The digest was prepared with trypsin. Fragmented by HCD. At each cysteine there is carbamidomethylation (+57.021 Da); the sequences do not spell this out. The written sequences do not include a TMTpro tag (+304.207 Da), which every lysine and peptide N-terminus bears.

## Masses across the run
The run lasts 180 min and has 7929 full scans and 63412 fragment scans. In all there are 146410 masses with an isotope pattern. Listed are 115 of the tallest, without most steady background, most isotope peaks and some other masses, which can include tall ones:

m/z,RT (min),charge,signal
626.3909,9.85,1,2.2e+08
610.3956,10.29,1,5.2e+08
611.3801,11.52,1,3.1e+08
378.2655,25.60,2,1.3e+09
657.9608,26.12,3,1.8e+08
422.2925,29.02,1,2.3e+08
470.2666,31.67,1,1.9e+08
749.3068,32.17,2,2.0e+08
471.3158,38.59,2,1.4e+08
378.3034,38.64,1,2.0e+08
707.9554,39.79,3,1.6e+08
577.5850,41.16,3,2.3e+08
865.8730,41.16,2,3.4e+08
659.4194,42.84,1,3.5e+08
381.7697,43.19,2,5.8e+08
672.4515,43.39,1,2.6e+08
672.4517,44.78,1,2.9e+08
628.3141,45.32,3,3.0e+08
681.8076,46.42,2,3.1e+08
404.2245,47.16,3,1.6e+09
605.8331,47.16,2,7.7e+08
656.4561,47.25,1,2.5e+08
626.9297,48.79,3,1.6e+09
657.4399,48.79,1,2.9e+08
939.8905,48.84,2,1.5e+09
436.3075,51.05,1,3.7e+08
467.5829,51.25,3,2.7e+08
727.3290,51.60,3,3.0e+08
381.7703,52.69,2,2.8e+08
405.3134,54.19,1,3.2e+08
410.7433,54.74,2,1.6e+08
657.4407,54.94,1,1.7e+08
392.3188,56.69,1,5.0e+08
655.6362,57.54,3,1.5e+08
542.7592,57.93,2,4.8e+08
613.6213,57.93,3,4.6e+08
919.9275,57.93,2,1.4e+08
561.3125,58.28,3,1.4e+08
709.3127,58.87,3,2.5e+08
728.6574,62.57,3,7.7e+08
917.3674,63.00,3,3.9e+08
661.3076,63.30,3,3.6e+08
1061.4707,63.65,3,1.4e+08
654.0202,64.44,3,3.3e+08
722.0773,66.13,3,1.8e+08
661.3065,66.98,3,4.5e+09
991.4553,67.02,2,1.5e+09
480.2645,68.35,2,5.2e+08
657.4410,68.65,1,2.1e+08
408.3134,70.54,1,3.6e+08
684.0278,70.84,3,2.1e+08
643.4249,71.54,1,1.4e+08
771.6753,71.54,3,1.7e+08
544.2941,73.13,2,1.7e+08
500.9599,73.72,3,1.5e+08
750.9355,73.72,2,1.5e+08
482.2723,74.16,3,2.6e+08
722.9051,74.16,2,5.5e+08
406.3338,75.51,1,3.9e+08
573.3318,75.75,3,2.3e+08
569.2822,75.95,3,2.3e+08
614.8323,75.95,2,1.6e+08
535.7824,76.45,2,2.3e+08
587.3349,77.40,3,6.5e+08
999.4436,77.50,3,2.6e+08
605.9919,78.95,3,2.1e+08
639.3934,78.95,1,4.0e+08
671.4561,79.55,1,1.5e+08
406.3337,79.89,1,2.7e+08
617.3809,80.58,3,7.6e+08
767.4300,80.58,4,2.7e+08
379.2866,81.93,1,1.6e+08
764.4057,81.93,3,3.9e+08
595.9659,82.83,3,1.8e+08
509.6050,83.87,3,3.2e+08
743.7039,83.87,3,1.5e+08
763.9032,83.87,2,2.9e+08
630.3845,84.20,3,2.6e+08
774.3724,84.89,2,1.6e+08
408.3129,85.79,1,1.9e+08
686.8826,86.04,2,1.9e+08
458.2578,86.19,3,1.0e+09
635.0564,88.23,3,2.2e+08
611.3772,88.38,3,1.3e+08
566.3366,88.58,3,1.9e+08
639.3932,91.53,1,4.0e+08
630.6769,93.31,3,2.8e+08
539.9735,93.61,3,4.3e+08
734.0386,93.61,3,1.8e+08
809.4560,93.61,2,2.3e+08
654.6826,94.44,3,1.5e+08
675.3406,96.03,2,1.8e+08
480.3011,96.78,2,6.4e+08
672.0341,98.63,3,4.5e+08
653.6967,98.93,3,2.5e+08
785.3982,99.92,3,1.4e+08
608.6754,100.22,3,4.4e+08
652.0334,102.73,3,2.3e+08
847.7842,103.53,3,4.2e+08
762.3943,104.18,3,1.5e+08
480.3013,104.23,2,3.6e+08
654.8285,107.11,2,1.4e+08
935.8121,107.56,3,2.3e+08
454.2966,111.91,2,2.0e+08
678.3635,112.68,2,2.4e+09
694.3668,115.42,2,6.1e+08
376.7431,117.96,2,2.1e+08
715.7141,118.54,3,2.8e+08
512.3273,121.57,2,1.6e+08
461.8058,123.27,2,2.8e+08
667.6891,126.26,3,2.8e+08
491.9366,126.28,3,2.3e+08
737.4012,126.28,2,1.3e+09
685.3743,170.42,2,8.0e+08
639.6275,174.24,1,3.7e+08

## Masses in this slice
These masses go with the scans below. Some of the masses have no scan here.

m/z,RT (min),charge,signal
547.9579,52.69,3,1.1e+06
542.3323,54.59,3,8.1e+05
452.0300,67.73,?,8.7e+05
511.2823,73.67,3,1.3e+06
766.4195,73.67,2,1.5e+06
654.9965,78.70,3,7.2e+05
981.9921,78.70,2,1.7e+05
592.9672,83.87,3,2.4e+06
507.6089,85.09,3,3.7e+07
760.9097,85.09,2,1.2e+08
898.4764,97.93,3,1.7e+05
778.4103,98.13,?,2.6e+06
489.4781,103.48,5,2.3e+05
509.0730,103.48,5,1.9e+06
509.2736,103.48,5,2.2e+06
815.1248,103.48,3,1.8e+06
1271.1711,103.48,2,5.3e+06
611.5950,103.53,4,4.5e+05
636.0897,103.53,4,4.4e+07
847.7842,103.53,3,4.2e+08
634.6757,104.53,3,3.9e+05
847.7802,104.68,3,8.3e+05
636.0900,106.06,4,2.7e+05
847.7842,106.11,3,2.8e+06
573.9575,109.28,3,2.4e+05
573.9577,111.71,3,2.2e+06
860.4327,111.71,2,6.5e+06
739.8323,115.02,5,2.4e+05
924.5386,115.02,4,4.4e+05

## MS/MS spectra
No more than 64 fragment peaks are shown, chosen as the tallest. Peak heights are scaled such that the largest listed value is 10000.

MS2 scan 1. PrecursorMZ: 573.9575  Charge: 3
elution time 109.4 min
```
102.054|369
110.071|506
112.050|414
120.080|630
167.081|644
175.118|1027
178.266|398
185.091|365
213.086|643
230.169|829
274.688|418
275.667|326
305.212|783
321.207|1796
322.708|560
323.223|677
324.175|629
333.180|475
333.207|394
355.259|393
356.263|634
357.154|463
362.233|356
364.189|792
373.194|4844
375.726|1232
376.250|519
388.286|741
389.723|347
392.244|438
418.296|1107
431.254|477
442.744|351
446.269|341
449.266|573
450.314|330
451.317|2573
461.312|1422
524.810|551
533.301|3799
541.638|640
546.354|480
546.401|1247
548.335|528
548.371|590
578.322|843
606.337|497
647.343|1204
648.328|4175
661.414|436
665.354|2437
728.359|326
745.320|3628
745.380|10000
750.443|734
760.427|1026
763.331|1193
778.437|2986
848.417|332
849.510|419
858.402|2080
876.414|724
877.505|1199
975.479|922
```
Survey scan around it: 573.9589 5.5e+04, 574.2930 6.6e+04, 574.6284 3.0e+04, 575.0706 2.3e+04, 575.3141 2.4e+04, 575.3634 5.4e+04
Shortlist:
* GS(+79.97)FSLVPDSTVAR - 80%
Identified fragments: y1 = 175.118 | y4 = 446.269 | y5 = 533.301 | y6 = 648.328 | y7 = 745.380 | y7++ = 373.194 | b1 = 362.233 | b4 = 763.331 | b5 = 876.414 | b6 = 975.479 | y7-NH3 = 728.359 | y7-H2O++ = 364.189 | b2-H3PO4 = 431.254 | b3-H3PO4 = 578.322 | b4-H3PO4 = 665.354 | b4-H2O = 745.320 | b5-H3PO4 = 778.437 | b5-H2O = 858.402 | b6-H3PO4 = 877.505 | a5 = 848.417 | internal-PD-CO = 185.091 | internal-PD = 213.086 | F immonium = 120.080 | cleaved tag = 305.212

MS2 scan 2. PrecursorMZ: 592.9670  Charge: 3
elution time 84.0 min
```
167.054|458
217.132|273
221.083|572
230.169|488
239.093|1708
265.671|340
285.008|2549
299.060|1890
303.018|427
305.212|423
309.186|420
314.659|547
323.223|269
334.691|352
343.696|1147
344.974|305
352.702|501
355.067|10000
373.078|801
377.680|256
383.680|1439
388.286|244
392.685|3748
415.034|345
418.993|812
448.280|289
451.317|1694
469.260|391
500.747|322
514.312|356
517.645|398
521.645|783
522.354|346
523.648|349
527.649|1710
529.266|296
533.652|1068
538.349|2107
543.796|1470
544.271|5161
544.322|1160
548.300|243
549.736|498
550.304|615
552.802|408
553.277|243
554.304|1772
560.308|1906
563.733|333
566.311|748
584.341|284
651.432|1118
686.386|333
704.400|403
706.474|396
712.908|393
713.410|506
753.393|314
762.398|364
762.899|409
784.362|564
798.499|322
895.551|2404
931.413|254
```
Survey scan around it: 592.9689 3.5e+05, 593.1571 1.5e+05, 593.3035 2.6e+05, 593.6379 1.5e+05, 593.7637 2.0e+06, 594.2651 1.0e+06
Shortlist:
* RS(+79.97)SS(+79.97)PFLSK - 95%
Identified fragments: y1 = 451.317 | y2 = 538.349 | y3 = 651.432 | y4 = 798.499 | y5 = 895.551 | y5++ = 448.280 | b2++ = 314.659 | b6++ = 563.733 | b2-H3PO4++ = 265.671 | b3-H3PO4++ = 309.186 | b4-H3PO4 = 784.362 | b4-H3PO4++ = 392.685 | precursor-H3PO4+++ = 560.308 | cleaved tag = 305.212

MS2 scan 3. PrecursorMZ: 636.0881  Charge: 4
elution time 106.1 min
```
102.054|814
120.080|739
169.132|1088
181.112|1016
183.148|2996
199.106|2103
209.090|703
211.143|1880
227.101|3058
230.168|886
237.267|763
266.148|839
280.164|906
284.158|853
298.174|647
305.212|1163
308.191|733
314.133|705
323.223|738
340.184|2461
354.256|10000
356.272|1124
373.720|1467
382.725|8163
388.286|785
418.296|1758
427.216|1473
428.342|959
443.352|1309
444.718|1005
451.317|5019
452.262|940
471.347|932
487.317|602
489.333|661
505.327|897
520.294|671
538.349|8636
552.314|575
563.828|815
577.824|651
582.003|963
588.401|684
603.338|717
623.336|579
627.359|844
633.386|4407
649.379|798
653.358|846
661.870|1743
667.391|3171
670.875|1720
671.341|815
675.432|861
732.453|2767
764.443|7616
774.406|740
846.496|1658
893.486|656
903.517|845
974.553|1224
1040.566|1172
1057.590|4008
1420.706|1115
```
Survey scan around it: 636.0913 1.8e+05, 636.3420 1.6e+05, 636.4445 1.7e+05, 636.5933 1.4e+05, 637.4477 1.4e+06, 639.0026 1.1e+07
Shortlist:
* LSQVNGAT(+79.97)PVSPIEPESK - 98%
Identified fragments: y1 = 451.317 | y2 = 538.349 | y3 = 667.391 | y4 = 764.443 | y4++ = 382.725 | y5 = 893.486 | y7++ = 552.314 | b1 = 418.296 | b2 = 505.327 | b3 = 633.386 | b4 = 732.453 | b5 = 846.496 | b6 = 903.517 | b7 = 974.553 | y3-H2O = 649.379 | y4-H2O++ = 373.720 | b2-H2O = 487.317 | b8-H3PO4 = 1057.590 | b11-H2O = 1420.706 | internal-PI-CO = 183.148 | internal-EP-CO = 199.106 | internal-EP-H2O = 209.090 | internal-PI = 211.143 | internal-EP = 227.101 | internal-PVS-H2O = 266.148 | internal-SPI-H2O = 280.164 | internal-PVS = 284.158 | internal-SPI = 298.174 | internal-PES = 314.133 | internal-PIE = 340.184 | internal-SPIE = 427.216 | internal-PVSPIE = 623.336 | E immonium = 102.054 | cleaved tag = 305.212

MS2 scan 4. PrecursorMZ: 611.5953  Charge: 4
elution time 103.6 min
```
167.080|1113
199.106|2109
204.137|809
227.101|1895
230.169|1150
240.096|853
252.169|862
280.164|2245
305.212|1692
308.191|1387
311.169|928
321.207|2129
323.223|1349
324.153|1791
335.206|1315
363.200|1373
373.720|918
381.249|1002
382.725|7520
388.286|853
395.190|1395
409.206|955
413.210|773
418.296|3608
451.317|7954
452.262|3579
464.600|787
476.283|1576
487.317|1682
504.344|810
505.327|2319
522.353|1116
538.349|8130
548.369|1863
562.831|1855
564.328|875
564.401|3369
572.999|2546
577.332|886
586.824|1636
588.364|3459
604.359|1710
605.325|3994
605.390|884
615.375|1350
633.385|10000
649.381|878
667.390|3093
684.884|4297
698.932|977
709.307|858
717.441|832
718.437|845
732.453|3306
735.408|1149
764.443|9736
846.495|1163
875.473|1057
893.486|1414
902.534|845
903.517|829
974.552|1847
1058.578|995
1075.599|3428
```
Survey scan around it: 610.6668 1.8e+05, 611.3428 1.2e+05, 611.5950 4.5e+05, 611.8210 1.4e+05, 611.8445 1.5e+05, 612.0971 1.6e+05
Against scan 3, the neutral mass is about 97.97 Da lighter. The peaks in common include that scan's b6, b7, y1, y2, y3, y4, y4++ and y5.
Shortlist:
* LSQVNGATPVS(-18.01)PIEPESK - 85%
Identified fragments: y1 = 451.317 | y2 = 538.349 | y3 = 667.390 | y4 = 764.443 | y4++ = 382.725 | y5 = 893.486 | y8++ = 586.824 | y10++ = 684.884 | y11++ = 735.408 | b1 = 418.296 | b2 = 505.327 | b3 = 633.385 | b4 = 732.453 | b5 = 846.495 | b6 = 903.517 | b7 = 974.552 | b8 = 1075.599 | y3-H2O = 649.381 | y4-H2O++ = 373.720 | y5-H2O = 875.473 | b2-H2O = 487.317 | b3-H2O = 615.375 | b8-NH3 = 1058.578 | a3 = 605.390 | internal-S(-18.01)P = 167.080 | internal-TP = 199.106 | internal-EP = 227.101 | internal-S(-18.01)PI = 280.164 | internal-PVS(-18.01)P = 363.200 | internal-S(-18.01)PIE = 409.206 | internal-PVS(-18.01)PI = 476.283 | internal-PVS(-18.01)PIE = 605.325 | cleaved tag = 305.212

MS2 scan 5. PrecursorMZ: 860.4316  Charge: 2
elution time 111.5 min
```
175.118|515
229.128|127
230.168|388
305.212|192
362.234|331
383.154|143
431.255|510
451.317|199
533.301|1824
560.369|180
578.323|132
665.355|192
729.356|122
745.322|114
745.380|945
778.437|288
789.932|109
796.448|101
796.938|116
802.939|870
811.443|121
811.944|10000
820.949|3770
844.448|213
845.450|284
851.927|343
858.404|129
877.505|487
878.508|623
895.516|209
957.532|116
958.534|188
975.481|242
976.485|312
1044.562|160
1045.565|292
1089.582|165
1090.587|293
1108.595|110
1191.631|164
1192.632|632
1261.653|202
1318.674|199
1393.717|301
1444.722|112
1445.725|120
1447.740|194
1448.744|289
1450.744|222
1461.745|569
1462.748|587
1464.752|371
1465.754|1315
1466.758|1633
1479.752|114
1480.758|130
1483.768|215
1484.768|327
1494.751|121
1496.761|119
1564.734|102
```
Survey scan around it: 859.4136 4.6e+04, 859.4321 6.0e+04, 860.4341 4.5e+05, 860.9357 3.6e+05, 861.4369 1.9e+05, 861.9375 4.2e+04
Shortlist:
* GS(+79.97)FSLVPDSTVAR - 99%
Identified fragments: y1 = 175.118 | y5 = 533.301 | y7 = 745.380 | y8 = 844.448 | y9 = 957.532 | y10 = 1044.562 | y11 = 1191.631 | b1 = 362.234 | b6 = 975.481 | y2-NH3 = 229.128 | b2-H3PO4 = 431.255 | b3-H3PO4 = 578.323 | b4-H3PO4 = 665.355 | b4-H2O = 745.322 | b5-H3PO4 = 778.437 | b5-H2O = 858.404 | b6-H3PO4 = 877.505 | b8-H3PO4 = 1089.582 | precursor-H3PO4++ = 811.443 | cleaved tag = 305.212

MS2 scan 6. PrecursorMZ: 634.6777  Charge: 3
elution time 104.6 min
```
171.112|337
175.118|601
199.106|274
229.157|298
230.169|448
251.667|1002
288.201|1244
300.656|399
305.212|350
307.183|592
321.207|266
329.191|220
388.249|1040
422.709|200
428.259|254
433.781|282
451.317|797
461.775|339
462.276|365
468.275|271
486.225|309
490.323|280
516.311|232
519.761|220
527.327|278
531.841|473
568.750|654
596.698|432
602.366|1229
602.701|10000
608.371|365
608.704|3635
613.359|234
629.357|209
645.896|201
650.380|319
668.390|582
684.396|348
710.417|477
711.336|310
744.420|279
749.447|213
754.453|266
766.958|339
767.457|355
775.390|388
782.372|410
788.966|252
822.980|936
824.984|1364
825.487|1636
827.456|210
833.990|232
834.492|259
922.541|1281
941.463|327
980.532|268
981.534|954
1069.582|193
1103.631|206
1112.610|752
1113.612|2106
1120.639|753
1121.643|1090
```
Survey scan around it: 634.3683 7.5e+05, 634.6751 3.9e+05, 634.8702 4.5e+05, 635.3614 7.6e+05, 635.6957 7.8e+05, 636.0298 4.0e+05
Shortlist:
* T(+79.97)PQAPTPANLVVGPR - 99%
Identified fragments: y1 = 175.118 | y3 = 329.191 | y4 = 428.259 | y5 = 527.327 | y7 = 754.453 | y8 = 825.487 | y9 = 922.541 | y9++ = 461.775 | y11 = 1120.639 | b1 = 486.225 | b3 = 711.336 | b4 = 782.372 | b3-H3PO4 = 613.359 | b4-H3PO4 = 684.396 | cleaved tag = 305.212 | y9++ isotope = 462.276

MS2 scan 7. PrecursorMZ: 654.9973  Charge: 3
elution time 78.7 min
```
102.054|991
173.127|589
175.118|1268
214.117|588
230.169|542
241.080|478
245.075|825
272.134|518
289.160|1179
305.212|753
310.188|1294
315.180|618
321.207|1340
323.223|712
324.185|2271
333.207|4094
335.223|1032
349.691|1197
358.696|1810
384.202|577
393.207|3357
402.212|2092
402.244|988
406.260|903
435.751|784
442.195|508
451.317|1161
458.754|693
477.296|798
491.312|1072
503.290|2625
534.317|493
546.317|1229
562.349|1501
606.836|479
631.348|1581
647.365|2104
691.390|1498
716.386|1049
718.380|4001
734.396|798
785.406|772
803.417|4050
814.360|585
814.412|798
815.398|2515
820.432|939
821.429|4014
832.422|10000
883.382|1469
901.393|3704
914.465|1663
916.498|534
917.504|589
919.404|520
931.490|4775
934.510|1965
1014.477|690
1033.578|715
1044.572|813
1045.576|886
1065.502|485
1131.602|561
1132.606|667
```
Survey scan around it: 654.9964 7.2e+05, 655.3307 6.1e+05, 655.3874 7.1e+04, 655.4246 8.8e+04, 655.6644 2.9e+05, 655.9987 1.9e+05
Shortlist:
* TAS(+79.97)TSSLVNSQTLNR - 95%
Identified fragments: y1 = 175.118 | y2 = 289.160 | y3 = 402.244 | y4 = 503.290 | y5 = 631.348 | y6 = 718.380 | y7 = 832.422 | y8 = 931.490 | y9 = 1044.572 | y10 = 1131.602 | b1 = 406.260 | b2 = 477.296 | b6 = 919.404 | y2-NH3 = 272.134 | y7-H2O = 814.412 | y7-NH3 = 815.398 | y8-NH3 = 914.465 | b3-H3PO4 = 546.317 | b4-H3PO4 = 647.365 | b5-H3PO4 = 734.396 | b5-H2O = 814.360 | b6-H3PO4 = 821.429 | b6-H2O = 901.393 | b7-H3PO4 = 934.510 | b7-H2O = 1014.477 | b8-H3PO4 = 1033.578 | internal-VN = 214.117 | cleaved tag = 305.212 | y9 isotope = 1045.576 | y10 isotope = 1132.606

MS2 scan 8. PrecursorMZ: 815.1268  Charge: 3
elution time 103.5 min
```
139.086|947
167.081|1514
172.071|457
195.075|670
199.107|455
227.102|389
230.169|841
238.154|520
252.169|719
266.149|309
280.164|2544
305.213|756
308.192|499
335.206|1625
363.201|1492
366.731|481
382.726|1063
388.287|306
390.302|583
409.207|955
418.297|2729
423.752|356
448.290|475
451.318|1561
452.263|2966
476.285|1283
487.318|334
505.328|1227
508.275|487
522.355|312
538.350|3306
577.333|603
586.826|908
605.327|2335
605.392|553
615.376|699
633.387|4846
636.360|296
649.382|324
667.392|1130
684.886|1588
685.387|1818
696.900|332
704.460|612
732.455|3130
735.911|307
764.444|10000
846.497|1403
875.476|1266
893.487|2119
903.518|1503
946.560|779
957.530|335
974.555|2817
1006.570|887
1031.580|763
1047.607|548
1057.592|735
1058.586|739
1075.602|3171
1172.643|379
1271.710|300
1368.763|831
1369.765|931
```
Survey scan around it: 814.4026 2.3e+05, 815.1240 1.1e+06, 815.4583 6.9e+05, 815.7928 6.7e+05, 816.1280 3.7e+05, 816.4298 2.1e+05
The same neutral mass as scan 4, in a different charge state and at about the same time. Recurring here: that scan's y1, y2, y3, y4, y4++, y5, y8++ and y10++.
Shortlist:
* LSQVNGATPVS(-18.01)PIEPESK - 85%
Identified fragments: y1 = 451.318 | y2 = 538.350 | y3 = 667.392 | y4 = 764.444 | y4++ = 382.726 | y5 = 893.487 | y6 = 1006.570 | y8++ = 586.826 | y9++ = 636.360 | y10 = 1368.763 | y10++ = 684.886 | b1 = 418.297 | b2 = 505.328 | b3 = 633.387 | b4 = 732.455 | b5 = 846.497 | b6 = 903.518 | b7 = 974.555 | b8 = 1075.602 | y3-H2O = 649.382 | y5-H2O = 875.476 | b2-H2O = 487.318 | b3-H2O = 615.376 | b7-NH3 = 957.530 | b8-H2O = 1057.592 | a1 = 390.302 | a3 = 605.392 | a4 = 704.460 | a7 = 946.560 | a8 = 1047.607 | internal-S(-18.01)P-CO = 139.086 | internal-S(-18.01)P = 167.081 | internal-NG = 172.071 | internal-TP = 199.107 | internal-EP = 227.102 | internal-PVS(-18.01) = 266.149 | internal-S(-18.01)PI = 280.164 | internal-PVS(-18.01)P = 363.201 | internal-S(-18.01)PIE = 409.207 | internal-PVS(-18.01)PI = 476.285 | internal-PVS(-18.01)PIE = 605.327 | cleaved tag = 305.213 | y10++ isotope = 685.387 | b8-H2O isotope = 1058.586 | y10 isotope = 1369.765

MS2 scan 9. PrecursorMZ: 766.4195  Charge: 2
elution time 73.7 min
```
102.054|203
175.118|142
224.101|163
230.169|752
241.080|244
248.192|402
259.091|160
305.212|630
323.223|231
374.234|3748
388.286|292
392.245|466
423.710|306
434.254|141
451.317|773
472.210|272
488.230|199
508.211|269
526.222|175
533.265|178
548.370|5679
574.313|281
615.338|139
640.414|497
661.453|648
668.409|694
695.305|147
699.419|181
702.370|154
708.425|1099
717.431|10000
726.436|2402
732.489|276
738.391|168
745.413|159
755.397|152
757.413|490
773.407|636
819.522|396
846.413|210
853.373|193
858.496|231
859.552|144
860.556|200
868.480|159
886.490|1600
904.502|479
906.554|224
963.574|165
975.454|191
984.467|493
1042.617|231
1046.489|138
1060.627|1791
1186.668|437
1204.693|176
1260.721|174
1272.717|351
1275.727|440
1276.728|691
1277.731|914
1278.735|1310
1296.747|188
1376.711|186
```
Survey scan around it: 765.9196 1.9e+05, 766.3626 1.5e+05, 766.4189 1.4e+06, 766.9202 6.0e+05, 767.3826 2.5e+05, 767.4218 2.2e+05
Shortlist:
* S(+79.97)PGSSALPK - 99%
Identified fragments: y1 = 451.317 | y2 = 548.370 | y3 = 661.453 | y4 = 732.489 | y5 = 819.522 | y6 = 906.554 | y7 = 963.574 | y8 = 1060.627 | b1 = 472.210 | b7 = 984.467 | y8-H2O = 1042.617 | b4-H3PO4 = 615.338 | b4-H2O = 695.305 | b5-H3PO4 = 702.370 | b6-H3PO4 = 773.407 | b6-H2O = 853.373 | b7-H3PO4 = 886.490 | precursor-H3PO4++ = 717.431 | precursor-H2O++ = 757.413 | cleaved tag = 305.212

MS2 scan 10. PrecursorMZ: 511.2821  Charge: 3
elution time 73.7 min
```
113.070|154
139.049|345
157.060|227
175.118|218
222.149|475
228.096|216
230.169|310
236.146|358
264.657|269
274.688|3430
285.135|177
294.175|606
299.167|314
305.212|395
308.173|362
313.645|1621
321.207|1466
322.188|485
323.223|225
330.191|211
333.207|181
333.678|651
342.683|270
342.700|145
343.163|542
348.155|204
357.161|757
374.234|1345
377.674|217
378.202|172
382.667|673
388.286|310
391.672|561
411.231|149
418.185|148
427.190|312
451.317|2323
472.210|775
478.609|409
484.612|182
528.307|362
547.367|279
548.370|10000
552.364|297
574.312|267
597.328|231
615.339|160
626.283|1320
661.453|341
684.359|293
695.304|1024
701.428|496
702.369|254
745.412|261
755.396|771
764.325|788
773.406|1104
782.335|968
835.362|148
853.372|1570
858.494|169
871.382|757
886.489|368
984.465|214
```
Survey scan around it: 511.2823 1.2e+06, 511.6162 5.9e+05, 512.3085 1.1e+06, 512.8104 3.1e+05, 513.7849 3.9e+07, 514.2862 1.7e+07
The same neutral mass as scan 9, at another charge and at about the same time. The peaks in common include that scan's b1, b7, y1, y2 and y3.
Shortlist:
* S(+79.97)PGSSALPK - 99%
Identified fragments: y1 = 451.317 | y2 = 548.370 | y2++ = 274.688 | y3 = 661.453 | b1 = 472.210 | b3 = 626.283 | b6 = 871.382 | b7 = 984.465 | b3-H3PO4 = 528.307 | b4-H3PO4 = 615.339 | b4-H2O = 695.304 | b5-H3PO4 = 702.369 | b5-H2O = 782.335 | b6-H3PO4 = 773.406 | b6-H2O = 853.372 | b7-H3PO4 = 886.489 | cleaved tag = 305.212

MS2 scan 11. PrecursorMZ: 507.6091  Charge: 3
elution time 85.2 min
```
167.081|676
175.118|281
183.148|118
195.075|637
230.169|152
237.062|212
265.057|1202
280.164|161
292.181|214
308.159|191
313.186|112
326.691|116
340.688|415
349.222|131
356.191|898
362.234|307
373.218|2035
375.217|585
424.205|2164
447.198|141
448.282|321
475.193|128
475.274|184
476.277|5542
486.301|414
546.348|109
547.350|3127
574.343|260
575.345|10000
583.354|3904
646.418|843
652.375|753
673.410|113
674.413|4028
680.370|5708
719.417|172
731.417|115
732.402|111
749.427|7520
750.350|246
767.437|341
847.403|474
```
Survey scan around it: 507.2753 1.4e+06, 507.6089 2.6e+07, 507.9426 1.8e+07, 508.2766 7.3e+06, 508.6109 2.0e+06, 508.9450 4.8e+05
Shortlist:
* GNVVPS(+79.97)PLPTR - 99%
Identified fragments: y1 = 175.118 | y3 = 373.218 | y4 = 486.301 | y5 = 583.354 | y5++ = 292.181 | y6 = 750.350 | y7 = 847.403 | y7++ = 424.205 | b1 = 362.234 | b2 = 476.277 | b3 = 575.345 | b4 = 674.413 | y3-NH3 = 356.191 | y6-H3PO4 = 652.375 | y6-H3PO4++ = 326.691 | y7-H3PO4 = 749.427 | y7-H3PO4++ = 375.217 | a2 = 448.282 | a3 = 547.350 | a4 = 646.418 | internal-PS(+79.97)-CO = 237.062 | internal-PS(+79.97) = 265.057 | internal-NVV = 313.186 | internal-PS(+79.97)PL = 475.193

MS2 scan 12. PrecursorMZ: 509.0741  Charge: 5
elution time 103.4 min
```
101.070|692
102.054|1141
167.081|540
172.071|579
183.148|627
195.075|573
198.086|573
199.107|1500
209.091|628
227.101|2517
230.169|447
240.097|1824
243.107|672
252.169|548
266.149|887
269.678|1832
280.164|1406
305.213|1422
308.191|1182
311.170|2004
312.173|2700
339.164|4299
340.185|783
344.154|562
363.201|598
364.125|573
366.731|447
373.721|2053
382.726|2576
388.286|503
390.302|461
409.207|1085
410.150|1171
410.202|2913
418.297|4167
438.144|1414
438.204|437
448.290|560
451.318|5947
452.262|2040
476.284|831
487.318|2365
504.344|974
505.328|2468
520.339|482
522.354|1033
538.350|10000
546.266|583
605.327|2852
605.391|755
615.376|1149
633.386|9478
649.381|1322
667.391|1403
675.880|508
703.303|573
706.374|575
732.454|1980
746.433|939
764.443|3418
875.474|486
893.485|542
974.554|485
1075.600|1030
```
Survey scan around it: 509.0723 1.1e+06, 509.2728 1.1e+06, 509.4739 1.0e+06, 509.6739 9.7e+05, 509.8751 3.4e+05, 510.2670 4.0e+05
The same neutral mass as scan 3, at another charge, but 3 min earlier. A modification may sit on another residue here, which would move the fragments between the two sites. Shared peaks include scan 3's b4, b7, y1, y2, y3, y4, y4++ and y5.
Shortlist:
* LSQVNGATPVS(+79.97)PIEPESK - 90%
* LSQVNGAT(+79.97)PVSPIEPESK - 5%
Localization is not certain.
Identified fragments under the best match: y1 = 451.318 | y2 = 538.350 | y2++ = 269.678 | y3 = 667.391 | y4 = 764.443 | y4++ = 382.726 | y5 = 893.485 | b1 = 418.297 | b2 = 505.328 | b3 = 633.386 | b4 = 732.454 | b7 = 974.554 | b8 = 1075.600 | y2-H2O = 520.339 | y3-H2O = 649.381 | y4-H2O = 746.433 | y4-H2O++ = 373.721 | y5-H2O = 875.474 | b2-H2O = 487.318 | b3-H2O = 615.376 | a1 = 390.302 | a3 = 605.391 | internal-NG = 172.071 | internal-TP = 199.107 | internal-EP-H2O = 209.091 | internal-EP = 227.101 | internal-NGA = 243.107 | internal-PIE = 340.185 | internal-NGAT = 344.154 | internal-PVS(+79.97) = 364.125 | internal-PVS(+79.97)PIE = 703.303 | Q immonium = 101.070 | E immonium = 102.054 | cleaved tag = 305.213

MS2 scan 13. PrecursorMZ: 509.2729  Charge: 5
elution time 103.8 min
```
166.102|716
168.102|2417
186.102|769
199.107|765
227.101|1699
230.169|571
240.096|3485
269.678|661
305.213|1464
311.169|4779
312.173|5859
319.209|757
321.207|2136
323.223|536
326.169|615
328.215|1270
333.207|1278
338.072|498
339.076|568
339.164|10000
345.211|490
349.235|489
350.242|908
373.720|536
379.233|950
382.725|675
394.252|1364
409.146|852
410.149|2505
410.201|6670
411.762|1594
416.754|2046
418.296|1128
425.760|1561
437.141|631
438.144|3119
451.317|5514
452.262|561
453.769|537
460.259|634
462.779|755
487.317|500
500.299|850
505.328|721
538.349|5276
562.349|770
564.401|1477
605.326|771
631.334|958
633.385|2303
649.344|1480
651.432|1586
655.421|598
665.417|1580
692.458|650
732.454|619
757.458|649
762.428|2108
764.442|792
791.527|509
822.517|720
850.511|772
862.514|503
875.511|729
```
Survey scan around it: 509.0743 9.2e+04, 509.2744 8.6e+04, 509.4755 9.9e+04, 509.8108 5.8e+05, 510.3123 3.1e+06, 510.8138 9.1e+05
Shortlist:
* LSQVNGAT(+79.97)PVSPIEPESK isolated at M+1 - 40%
* LSQVNGATPVS(+79.97)PIEPESK isolated at M+1 - 30%
Localization is not certain.
Identified fragments under the best match: y1 = 451.317 | y2 = 538.349 | y2++ = 269.678 | y4 = 764.442 | y4++ = 382.725 | b1 = 418.296 | b2 = 505.328 | b3 = 633.385 | b4 = 732.454 | y4-H2O++ = 373.720 | b2-H2O = 487.317 | cleaved tag = 305.213

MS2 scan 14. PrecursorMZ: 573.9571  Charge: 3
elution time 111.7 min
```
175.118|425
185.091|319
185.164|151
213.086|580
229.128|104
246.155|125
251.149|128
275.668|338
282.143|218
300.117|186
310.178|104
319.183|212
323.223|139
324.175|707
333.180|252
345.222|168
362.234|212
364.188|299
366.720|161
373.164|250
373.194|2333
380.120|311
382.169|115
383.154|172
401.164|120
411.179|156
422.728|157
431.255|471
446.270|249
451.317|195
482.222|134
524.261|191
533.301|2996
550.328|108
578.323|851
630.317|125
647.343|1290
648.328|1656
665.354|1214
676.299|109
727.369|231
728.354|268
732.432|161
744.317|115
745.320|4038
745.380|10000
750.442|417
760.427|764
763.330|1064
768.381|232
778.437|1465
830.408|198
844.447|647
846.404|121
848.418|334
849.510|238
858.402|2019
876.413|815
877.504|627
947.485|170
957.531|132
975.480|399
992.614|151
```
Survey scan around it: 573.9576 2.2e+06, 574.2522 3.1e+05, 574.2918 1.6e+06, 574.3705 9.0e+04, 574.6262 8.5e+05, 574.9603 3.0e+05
The same neutral mass as scan 5, at another charge and at about the same time. Shared peaks include that scan's b1, b6, y1, y5, y7, y8 and y9.
Shortlist:
* GS(+79.97)FSLVPDSTVAR - 99%
Identified fragments: y1 = 175.118 | y2 = 246.155 | y3 = 345.222 | y4 = 446.270 | y5 = 533.301 | y6 = 648.328 | y7 = 745.380 | y7++ = 373.194 | y8 = 844.447 | y8++ = 422.728 | y9 = 957.531 | b1 = 362.234 | b3 = 676.299 | b4 = 763.330 | b5 = 876.413 | b6 = 975.480 | y2-NH3 = 229.128 | y6-H2O = 630.317 | y7-H2O = 727.369 | y7-NH3 = 728.354 | y7-H2O++ = 364.188 | b2-H3PO4 = 431.255 | b3-H3PO4 = 578.323 | b4-H3PO4 = 665.354 | b4-H2O = 745.320 | b5-H3PO4 = 778.437 | b5-H2O = 858.402 | b6-H3PO4 = 877.504 | a5 = 848.418 | a6 = 947.485 | internal-PD-CO = 185.091 | internal-PD = 213.086 | internal-PDS = 300.117 | internal-PDST = 401.164

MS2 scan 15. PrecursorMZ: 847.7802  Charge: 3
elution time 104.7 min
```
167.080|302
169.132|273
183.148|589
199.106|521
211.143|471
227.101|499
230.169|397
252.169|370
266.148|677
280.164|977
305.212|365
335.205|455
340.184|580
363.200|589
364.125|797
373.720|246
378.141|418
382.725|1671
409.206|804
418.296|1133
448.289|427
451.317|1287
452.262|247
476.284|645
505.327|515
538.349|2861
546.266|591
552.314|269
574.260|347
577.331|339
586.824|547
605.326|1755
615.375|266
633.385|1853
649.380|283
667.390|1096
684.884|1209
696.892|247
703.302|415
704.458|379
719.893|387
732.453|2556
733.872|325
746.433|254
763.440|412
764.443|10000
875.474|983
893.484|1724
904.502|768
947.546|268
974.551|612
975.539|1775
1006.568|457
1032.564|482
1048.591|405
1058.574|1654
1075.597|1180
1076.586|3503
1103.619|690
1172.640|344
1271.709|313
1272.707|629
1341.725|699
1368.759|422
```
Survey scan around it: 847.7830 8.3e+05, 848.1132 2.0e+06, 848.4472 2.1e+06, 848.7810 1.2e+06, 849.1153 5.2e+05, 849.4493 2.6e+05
The same neutral mass as scan 3, at another charge. A modification may sit on another residue here, which would move the fragments between the two sites. Shared peaks include that scan's b7, y1, y2, y3, y4, y4++, y5 and y7++.
Shortlist:
* LSQVNGATPVS(+79.97)PIEPESK - 99%
Identified fragments: y1 = 451.317 | y2 = 538.349 | y3 = 667.390 | y4 = 764.443 | y4++ = 382.725 | y5 = 893.484 | y6 = 1006.568 | y7 = 1103.619 | y7++ = 552.314 | y10++ = 733.872 | b1 = 418.296 | b2 = 505.327 | b3 = 633.385 | b4 = 732.453 | b7 = 974.551 | b8 = 1075.597 | b10 = 1271.709 | y3-H2O = 649.380 | y4-H2O = 746.433 | y4-H2O++ = 373.720 | y5-H2O = 875.474 | y8-H3PO4++ = 586.824 | y10-H3PO4 = 1368.759 | y10-H3PO4++ = 684.884 | b3-H2O = 615.375 | b8-NH3 = 1058.574 | a4 = 704.458 | internal-PI-CO = 183.148 | internal-TP = 199.106 | internal-PI = 211.143 | internal-EP = 227.101 | internal-PIE = 340.184 | internal-PVS(+79.97) = 364.125 | internal-S(+79.97)PI = 378.141 | internal-PVS(+79.97)PI = 574.260 | internal-PVS(+79.97)PIE = 703.302 | cleaved tag = 305.212

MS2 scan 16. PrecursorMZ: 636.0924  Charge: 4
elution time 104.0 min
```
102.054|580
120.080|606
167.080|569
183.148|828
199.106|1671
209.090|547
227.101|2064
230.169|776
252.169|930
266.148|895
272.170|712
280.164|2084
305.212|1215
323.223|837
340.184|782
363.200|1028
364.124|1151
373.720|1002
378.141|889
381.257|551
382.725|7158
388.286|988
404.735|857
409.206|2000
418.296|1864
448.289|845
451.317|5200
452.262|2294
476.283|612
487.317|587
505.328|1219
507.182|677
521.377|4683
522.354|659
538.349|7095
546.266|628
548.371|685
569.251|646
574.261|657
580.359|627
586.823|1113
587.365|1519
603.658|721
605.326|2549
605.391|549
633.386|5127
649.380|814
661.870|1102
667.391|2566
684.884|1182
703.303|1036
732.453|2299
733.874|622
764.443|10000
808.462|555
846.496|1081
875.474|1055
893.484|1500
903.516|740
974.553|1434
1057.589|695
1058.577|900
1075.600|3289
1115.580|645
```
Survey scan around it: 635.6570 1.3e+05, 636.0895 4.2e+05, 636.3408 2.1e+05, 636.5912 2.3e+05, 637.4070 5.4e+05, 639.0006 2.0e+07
The same neutral mass as scan 12, in a different charge state. Shared peaks include scan 12's b7, b8, y1, y2, y3, y4, y4++ and y5.
Shortlist:
* LSQVNGATPVS(+79.97)PIEPESK - 99%
Identified fragments: y1 = 451.317 | y2 = 538.349 | y3 = 667.391 | y4 = 764.443 | y4++ = 382.725 | y5 = 893.484 | y10++ = 733.874 | b1 = 418.296 | b2 = 505.328 | b3 = 633.386 | b4 = 732.453 | b5 = 846.496 | b6 = 903.516 | b7 = 974.553 | b8 = 1075.600 | y3-H2O = 649.380 | y4-H2O++ = 373.720 | y5-H2O = 875.474 | y8-H3PO4++ = 586.823 | y10-H3PO4++ = 684.884 | b2-H2O = 487.317 | b8-H2O = 1057.589 | b8-NH3 = 1058.577 | a3 = 605.391 | internal-TP = 199.106 | internal-EP-H2O = 209.090 | internal-EP = 227.101 | internal-PIE = 340.184 | internal-PVS(+79.97) = 364.124 | internal-S(+79.97)PI = 378.141 | internal-S(+79.97)PIE = 507.182 | internal-PVS(+79.97)PI = 574.261 | internal-PVS(+79.97)PIE = 703.303 | E immonium = 102.054 | cleaved tag = 305.212

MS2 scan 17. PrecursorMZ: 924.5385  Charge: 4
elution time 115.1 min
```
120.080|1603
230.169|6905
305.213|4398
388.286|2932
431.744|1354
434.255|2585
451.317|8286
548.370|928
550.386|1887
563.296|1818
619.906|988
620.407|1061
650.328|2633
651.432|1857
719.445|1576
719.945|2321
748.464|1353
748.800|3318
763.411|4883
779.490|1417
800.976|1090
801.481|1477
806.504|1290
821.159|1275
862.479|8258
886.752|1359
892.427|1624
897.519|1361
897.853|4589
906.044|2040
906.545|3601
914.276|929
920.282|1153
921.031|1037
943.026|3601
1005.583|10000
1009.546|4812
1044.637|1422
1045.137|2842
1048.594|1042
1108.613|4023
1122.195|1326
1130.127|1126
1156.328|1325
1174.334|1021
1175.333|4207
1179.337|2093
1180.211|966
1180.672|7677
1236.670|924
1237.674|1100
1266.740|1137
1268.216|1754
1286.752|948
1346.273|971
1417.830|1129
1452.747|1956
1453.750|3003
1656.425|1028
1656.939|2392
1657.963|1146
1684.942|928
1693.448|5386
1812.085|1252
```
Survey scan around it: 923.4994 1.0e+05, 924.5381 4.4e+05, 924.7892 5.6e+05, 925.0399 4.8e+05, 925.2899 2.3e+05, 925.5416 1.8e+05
Shortlist:
* EESLVFVQTDKPIYKPEQTVK - 99%
Identified fragments: y1 = 451.317 | y2 = 550.386 | y3 = 651.432 | y4 = 779.490 | y6 = 1005.583 | y7++ = 719.445 | y8++ = 800.976 | y10++ = 906.044 | y11++ = 1122.195 | y11+++ = 748.464 | b1 = 434.255 | b2 = 563.296 | b3 = 650.328 | b4 = 763.411 | b5 = 862.479 | b6 = 1009.546 | b7 = 1108.613 | b8 = 1236.670 | b10 = 1452.747 | b11++ = 943.026 | b15+++ = 897.519 | precursor-NH3++++ = 920.282 | internal-KPIY = 806.504 | F immonium = 120.080 | cleaved tag = 305.213 | y7++ isotope = 719.945 | y11+++ isotope = 748.800 | y8++ isotope = 801.481 | y10++ isotope = 906.545 | b8 isotope = 1237.674 | b10 isotope = 1453.750

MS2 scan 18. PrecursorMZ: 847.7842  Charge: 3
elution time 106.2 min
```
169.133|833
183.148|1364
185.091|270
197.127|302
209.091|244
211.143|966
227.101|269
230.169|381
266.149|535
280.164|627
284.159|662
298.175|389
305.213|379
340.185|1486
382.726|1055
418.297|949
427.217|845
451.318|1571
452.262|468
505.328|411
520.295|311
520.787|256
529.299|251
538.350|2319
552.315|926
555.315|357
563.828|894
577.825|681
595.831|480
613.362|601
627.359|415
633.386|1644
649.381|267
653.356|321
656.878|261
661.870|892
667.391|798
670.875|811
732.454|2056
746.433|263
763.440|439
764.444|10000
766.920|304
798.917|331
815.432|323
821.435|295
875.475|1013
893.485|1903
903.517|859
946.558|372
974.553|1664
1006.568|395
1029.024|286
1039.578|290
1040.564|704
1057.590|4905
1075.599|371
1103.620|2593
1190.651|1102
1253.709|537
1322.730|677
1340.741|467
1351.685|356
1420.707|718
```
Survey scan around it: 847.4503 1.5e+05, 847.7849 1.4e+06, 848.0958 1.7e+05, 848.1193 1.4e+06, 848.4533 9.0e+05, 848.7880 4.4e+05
Same neutral mass as scan 12, at another charge, but 3 min later. A modification may sit on another residue here, which would move the fragments between the two sites. The peaks in common include that scan's b4, b7, y1, y2, y3, y4, y4++ and y5.
Shortlist:
* LSQVNGAT(+79.97)PVSPIEPESK - 99%
Identified fragments: y1 = 451.318 | y2 = 538.350 | y3 = 667.391 | y4 = 764.444 | y4++ = 382.726 | y5 = 893.485 | y6 = 1006.568 | y7 = 1103.620 | y7++ = 552.315 | y8 = 1190.651 | y8++ = 595.831 | b1 = 418.297 | b2 = 505.328 | b3 = 633.386 | b4 = 732.454 | b6 = 903.517 | b7 = 974.553 | b10 = 1351.685 | y3-H2O = 649.381 | y4-H2O = 746.433 | y5-H2O = 875.475 | b8-H3PO4 = 1057.590 | b10-H3PO4 = 1253.709 | b11-H3PO4 = 1340.741 | b11-H2O = 1420.707 | a7 = 946.558 | internal-PV-CO = 169.133 | internal-PI-CO = 183.148 | internal-SP = 185.091 | internal-PV = 197.127 | internal-EP-H2O = 209.091 | internal-PI = 211.143 | internal-EP = 227.101 | internal-PVS-H2O = 266.149 | internal-SPI-H2O = 280.164 | internal-PVS = 284.159 | internal-SPI = 298.175 | internal-PIE = 340.185 | internal-SPIE = 427.217 | cleaved tag = 305.213

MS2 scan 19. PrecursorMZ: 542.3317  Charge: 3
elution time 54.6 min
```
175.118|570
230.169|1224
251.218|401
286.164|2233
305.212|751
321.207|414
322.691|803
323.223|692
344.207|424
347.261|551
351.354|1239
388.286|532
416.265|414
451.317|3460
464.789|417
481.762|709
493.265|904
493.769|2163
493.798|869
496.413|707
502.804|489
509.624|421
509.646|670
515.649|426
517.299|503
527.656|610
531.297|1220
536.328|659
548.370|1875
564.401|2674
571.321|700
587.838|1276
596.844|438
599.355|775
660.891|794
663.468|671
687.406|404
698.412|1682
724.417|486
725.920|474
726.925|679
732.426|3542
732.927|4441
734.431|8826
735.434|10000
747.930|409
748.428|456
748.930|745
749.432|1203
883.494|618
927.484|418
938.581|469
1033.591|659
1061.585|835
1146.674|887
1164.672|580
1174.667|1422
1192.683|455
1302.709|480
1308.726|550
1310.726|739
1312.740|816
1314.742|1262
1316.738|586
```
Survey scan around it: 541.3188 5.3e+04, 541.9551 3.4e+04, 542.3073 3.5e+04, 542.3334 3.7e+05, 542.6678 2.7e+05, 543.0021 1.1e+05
Shortlist:
* RPESSTVLK - 95%
Identified fragments: y1 = 451.317 | y2 = 564.401 | y3 = 663.468 | y6 = 938.581 | y8 = 1164.672 | b3 = 687.406 | b3++ = 344.207 | b6++ = 481.762 | b7 = 1061.585 | b7++ = 531.297 | b8 = 1174.667 | b8++ = 587.838 | a7 = 1033.591 | a8 = 1146.674 | precursor-H2O+++ = 536.328 | cleaved tag = 305.212

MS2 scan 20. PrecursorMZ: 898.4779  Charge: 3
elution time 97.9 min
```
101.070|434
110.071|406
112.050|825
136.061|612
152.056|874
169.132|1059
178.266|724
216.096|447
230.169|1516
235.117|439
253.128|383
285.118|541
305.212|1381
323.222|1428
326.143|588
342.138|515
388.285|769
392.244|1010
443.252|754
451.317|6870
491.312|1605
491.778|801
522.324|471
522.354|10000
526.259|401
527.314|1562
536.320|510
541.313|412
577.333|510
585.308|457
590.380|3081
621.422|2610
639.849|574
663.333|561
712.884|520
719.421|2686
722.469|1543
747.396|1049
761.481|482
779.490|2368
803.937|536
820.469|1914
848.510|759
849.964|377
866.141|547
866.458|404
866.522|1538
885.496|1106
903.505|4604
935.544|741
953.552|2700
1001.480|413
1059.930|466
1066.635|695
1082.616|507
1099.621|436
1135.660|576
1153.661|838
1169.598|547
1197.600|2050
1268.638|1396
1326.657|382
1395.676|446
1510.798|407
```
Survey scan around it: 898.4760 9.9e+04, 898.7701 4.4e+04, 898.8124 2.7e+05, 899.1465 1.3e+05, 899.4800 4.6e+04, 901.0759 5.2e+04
Shortlist:
* SVVQ(+0.98)T(+79.97)TPVAGSQSLSSGTVAK - 90%
Identified fragments: y1 = 451.317 | y2 = 522.354 | y3 = 621.422 | y4 = 722.469 | y5 = 779.490 | y6 = 866.522 | y7 = 953.552 | y8 = 1066.635 | y9 = 1153.661 | y9++ = 577.333 | b1 = 392.244 | b2 = 491.312 | b3 = 590.380 | b4 = 719.421 | b6 = 1001.480 | b8 = 1197.600 | b9 = 1268.638 | y5-H2O = 761.481 | y6-H2O = 848.510 | y7-H2O = 935.544 | y9-H2O = 1135.660 | b6-H3PO4 = 903.505 | b8-H3PO4 = 1099.621 | b11-NH3 = 1395.676 | internal-SQ = 216.096 | Q immonium = 101.070 | cleaved tag = 305.212

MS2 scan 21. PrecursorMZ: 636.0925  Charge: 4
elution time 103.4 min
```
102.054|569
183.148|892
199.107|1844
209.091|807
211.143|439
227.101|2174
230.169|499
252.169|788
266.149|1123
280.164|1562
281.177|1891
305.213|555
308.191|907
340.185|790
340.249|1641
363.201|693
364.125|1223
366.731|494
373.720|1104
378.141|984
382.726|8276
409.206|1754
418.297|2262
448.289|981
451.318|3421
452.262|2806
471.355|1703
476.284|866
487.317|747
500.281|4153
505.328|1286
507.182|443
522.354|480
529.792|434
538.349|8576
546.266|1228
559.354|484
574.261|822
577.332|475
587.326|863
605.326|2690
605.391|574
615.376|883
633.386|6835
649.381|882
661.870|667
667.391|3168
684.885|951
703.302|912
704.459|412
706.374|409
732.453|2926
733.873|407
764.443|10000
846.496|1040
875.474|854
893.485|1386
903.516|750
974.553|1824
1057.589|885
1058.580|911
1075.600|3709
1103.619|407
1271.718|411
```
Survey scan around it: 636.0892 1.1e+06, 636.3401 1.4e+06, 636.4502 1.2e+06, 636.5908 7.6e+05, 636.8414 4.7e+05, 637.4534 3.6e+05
Same precursor as scan 16. The peaks in common include scan 16's b8, y1, y2, y3, y4, y4++, y5 and y10++.
Shortlist:
* LSQVNGATPVS(+79.97)PIEPESK - 99%
Identified fragments: y1 = 451.318 | y2 = 538.349 | y3 = 667.391 | y4 = 764.443 | y4++ = 382.726 | y5 = 893.485 | y7 = 1103.619 | y10++ = 733.873 | b1 = 418.297 | b2 = 505.328 | b3 = 633.386 | b4 = 732.453 | b5 = 846.496 | b6 = 903.516 | b7 = 974.553 | b8 = 1075.600 | b10 = 1271.718 | y3-H2O = 649.381 | y4-H2O++ = 373.720 | y5-H2O = 875.474 | y10-H3PO4++ = 684.885 | b2-H2O = 487.317 | b3-H2O = 615.376 | b8-H2O = 1057.589 | b8-NH3 = 1058.580 | a3 = 605.391 | a4 = 704.459 | internal-PI-CO = 183.148 | internal-TP = 199.107 | internal-EP-H2O = 209.091 | internal-PI = 211.143 | internal-EP = 227.101 | internal-PIE = 340.185 | internal-PVS(+79.97) = 364.125 | internal-S(+79.97)PI = 378.141 | internal-S(+79.97)PIE = 507.182 | internal-PVS(+79.97)PI = 574.261 | internal-PVS(+79.97)PIE = 703.302 | E immonium = 102.054 | cleaved tag = 305.213

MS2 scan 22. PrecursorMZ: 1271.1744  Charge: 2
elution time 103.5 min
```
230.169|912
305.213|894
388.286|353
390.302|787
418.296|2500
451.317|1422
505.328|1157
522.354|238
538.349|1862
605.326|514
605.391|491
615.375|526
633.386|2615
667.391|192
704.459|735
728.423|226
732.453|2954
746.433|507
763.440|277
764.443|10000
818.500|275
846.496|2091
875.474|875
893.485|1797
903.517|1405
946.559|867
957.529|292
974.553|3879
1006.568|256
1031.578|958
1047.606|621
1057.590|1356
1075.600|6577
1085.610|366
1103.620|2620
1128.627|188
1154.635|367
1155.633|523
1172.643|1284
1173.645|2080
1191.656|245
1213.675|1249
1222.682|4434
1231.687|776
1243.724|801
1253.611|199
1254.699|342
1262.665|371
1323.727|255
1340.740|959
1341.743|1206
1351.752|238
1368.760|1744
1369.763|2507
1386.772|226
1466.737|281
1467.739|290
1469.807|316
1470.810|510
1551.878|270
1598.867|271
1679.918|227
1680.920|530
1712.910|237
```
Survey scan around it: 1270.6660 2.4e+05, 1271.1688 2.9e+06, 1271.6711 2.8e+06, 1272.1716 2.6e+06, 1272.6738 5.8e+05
Same neutral mass as scan 12, at another charge and at about the same time. Shared peaks include scan 12's b4, b7, b8, y1, y2, y3, y4 and y5.
Shortlist:
* LSQVNGATPVS(+79.97)PIEPESK - 99%
Identified fragments: y1 = 451.317 | y2 = 538.349 | y3 = 667.391 | y4 = 764.443 | y5 = 893.485 | y6 = 1006.568 | y7 = 1103.620 | y10 = 1466.737 | b1 = 418.296 | b2 = 505.328 | b3 = 633.386 | b4 = 732.453 | b5 = 846.496 | b6 = 903.517 | b7 = 974.553 | b8 = 1075.600 | b9 = 1172.643 | y4-H2O = 746.433 | y5-H2O = 875.474 | y7-H2O = 1085.610 | y10-H3PO4 = 1368.760 | y11-H3PO4 = 1469.807 | b3-H2O = 615.375 | b7-NH3 = 957.529 | b8-H2O = 1057.590 | b9-H2O = 1154.635 | b9-NH3 = 1155.633 | b10-NH3 = 1254.699 | b11-H3PO4 = 1340.740 | b14-H3PO4 = 1679.918 | a1 = 390.302 | a3 = 605.391 | a4 = 704.459 | a5 = 818.500 | a7 = 946.559 | a8 = 1047.606 | precursor-NH3++ = 1262.665 | cleaved tag = 305.213 | b11-H3PO4 isotope = 1341.743 | y10-H3PO4 isotope = 1369.763 | y10 isotope = 1467.739 | y11-H3PO4 isotope = 1470.810

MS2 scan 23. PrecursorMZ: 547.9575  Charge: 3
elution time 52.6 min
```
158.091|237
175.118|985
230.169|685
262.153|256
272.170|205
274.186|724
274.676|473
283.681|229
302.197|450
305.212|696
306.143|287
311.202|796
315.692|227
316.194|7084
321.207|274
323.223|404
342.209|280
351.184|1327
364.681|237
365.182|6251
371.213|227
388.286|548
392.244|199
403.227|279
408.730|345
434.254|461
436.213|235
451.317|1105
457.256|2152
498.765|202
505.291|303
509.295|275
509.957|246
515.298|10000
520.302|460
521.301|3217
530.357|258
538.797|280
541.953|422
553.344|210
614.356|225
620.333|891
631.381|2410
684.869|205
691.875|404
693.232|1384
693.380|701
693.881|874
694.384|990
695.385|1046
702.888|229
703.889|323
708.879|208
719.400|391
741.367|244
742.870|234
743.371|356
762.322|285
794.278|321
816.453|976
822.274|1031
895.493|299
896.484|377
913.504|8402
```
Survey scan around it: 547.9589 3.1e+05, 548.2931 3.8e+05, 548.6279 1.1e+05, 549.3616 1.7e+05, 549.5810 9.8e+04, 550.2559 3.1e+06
Shortlist:
* SRT(+79.97)PPVALSSSR - 99%
Identified fragments: y1 = 175.118 | y2 = 262.153 | y4 = 436.213 | y6 = 620.333 | y7 = 719.400 | y8 = 816.453 | y8++ = 408.730 | y9 = 913.504 | y9++ = 457.256 | b1 = 392.244 | b2++ = 274.676 | b3++ = 365.182 | y1-NH3 = 158.091 | y9-H2O = 895.493 | y9-NH3 = 896.484 | b3-H3PO4 = 631.381 | b3-H3PO4++ = 316.194 | precursor-H3PO4+++ = 515.298 | precursor-H2O+++ = 541.953 | cleaved tag = 305.212

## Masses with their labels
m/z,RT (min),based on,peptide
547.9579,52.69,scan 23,SRT(+79.97)PPVALSSSR
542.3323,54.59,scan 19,RPESSTVLK
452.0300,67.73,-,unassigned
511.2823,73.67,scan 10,S(+79.97)PGSSALPK
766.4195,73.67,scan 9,S(+79.97)PGSSALPK
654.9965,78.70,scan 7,TAS(+79.97)TSSLVNSQTLNR
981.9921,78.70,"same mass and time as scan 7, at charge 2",TAS(+79.97)TSSLVNSQTLNR
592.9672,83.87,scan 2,RS(+79.97)SS(+79.97)PFLSK
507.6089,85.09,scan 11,GNVVPS(+79.97)PLPTR
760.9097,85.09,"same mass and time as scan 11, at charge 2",GNVVPS(+79.97)PLPTR
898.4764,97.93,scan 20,SVVQ(+0.98)T(+79.97)TPVAGSQSLSSGTVAK
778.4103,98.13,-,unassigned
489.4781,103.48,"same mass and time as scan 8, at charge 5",LSQVNGATPVS(-18.01)PIEPESK
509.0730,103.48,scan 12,LSQVNGATPVS(+79.97)PIEPESK (site uncertain)
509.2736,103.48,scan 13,LSQVNGAT(+79.97)PVSPIEPESK isolated at M+1 (only a guess)
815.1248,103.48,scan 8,LSQVNGATPVS(-18.01)PIEPESK
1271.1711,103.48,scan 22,LSQVNGATPVS(+79.97)PIEPESK
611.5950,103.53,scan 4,LSQVNGATPVS(-18.01)PIEPESK
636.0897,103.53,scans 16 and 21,LSQVNGATPVS(+79.97)PIEPESK
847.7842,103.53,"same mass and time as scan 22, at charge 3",LSQVNGATPVS(+79.97)PIEPESK
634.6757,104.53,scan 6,T(+79.97)PQAPTPANLVVGPR
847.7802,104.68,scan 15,LSQVNGATPVS(+79.97)PIEPESK
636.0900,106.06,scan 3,LSQVNGAT(+79.97)PVSPIEPESK
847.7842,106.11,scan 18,LSQVNGAT(+79.97)PVSPIEPESK
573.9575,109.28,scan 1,GS(+79.97)FSLVPDSTVAR (uncertain)
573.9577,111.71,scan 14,GS(+79.97)FSLVPDSTVAR
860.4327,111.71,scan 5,GS(+79.97)FSLVPDSTVAR
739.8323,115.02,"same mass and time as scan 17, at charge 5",EESLVFVQTDKPIYKPEQTVK
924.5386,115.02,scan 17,EESLVFVQTDKPIYKPEQTVK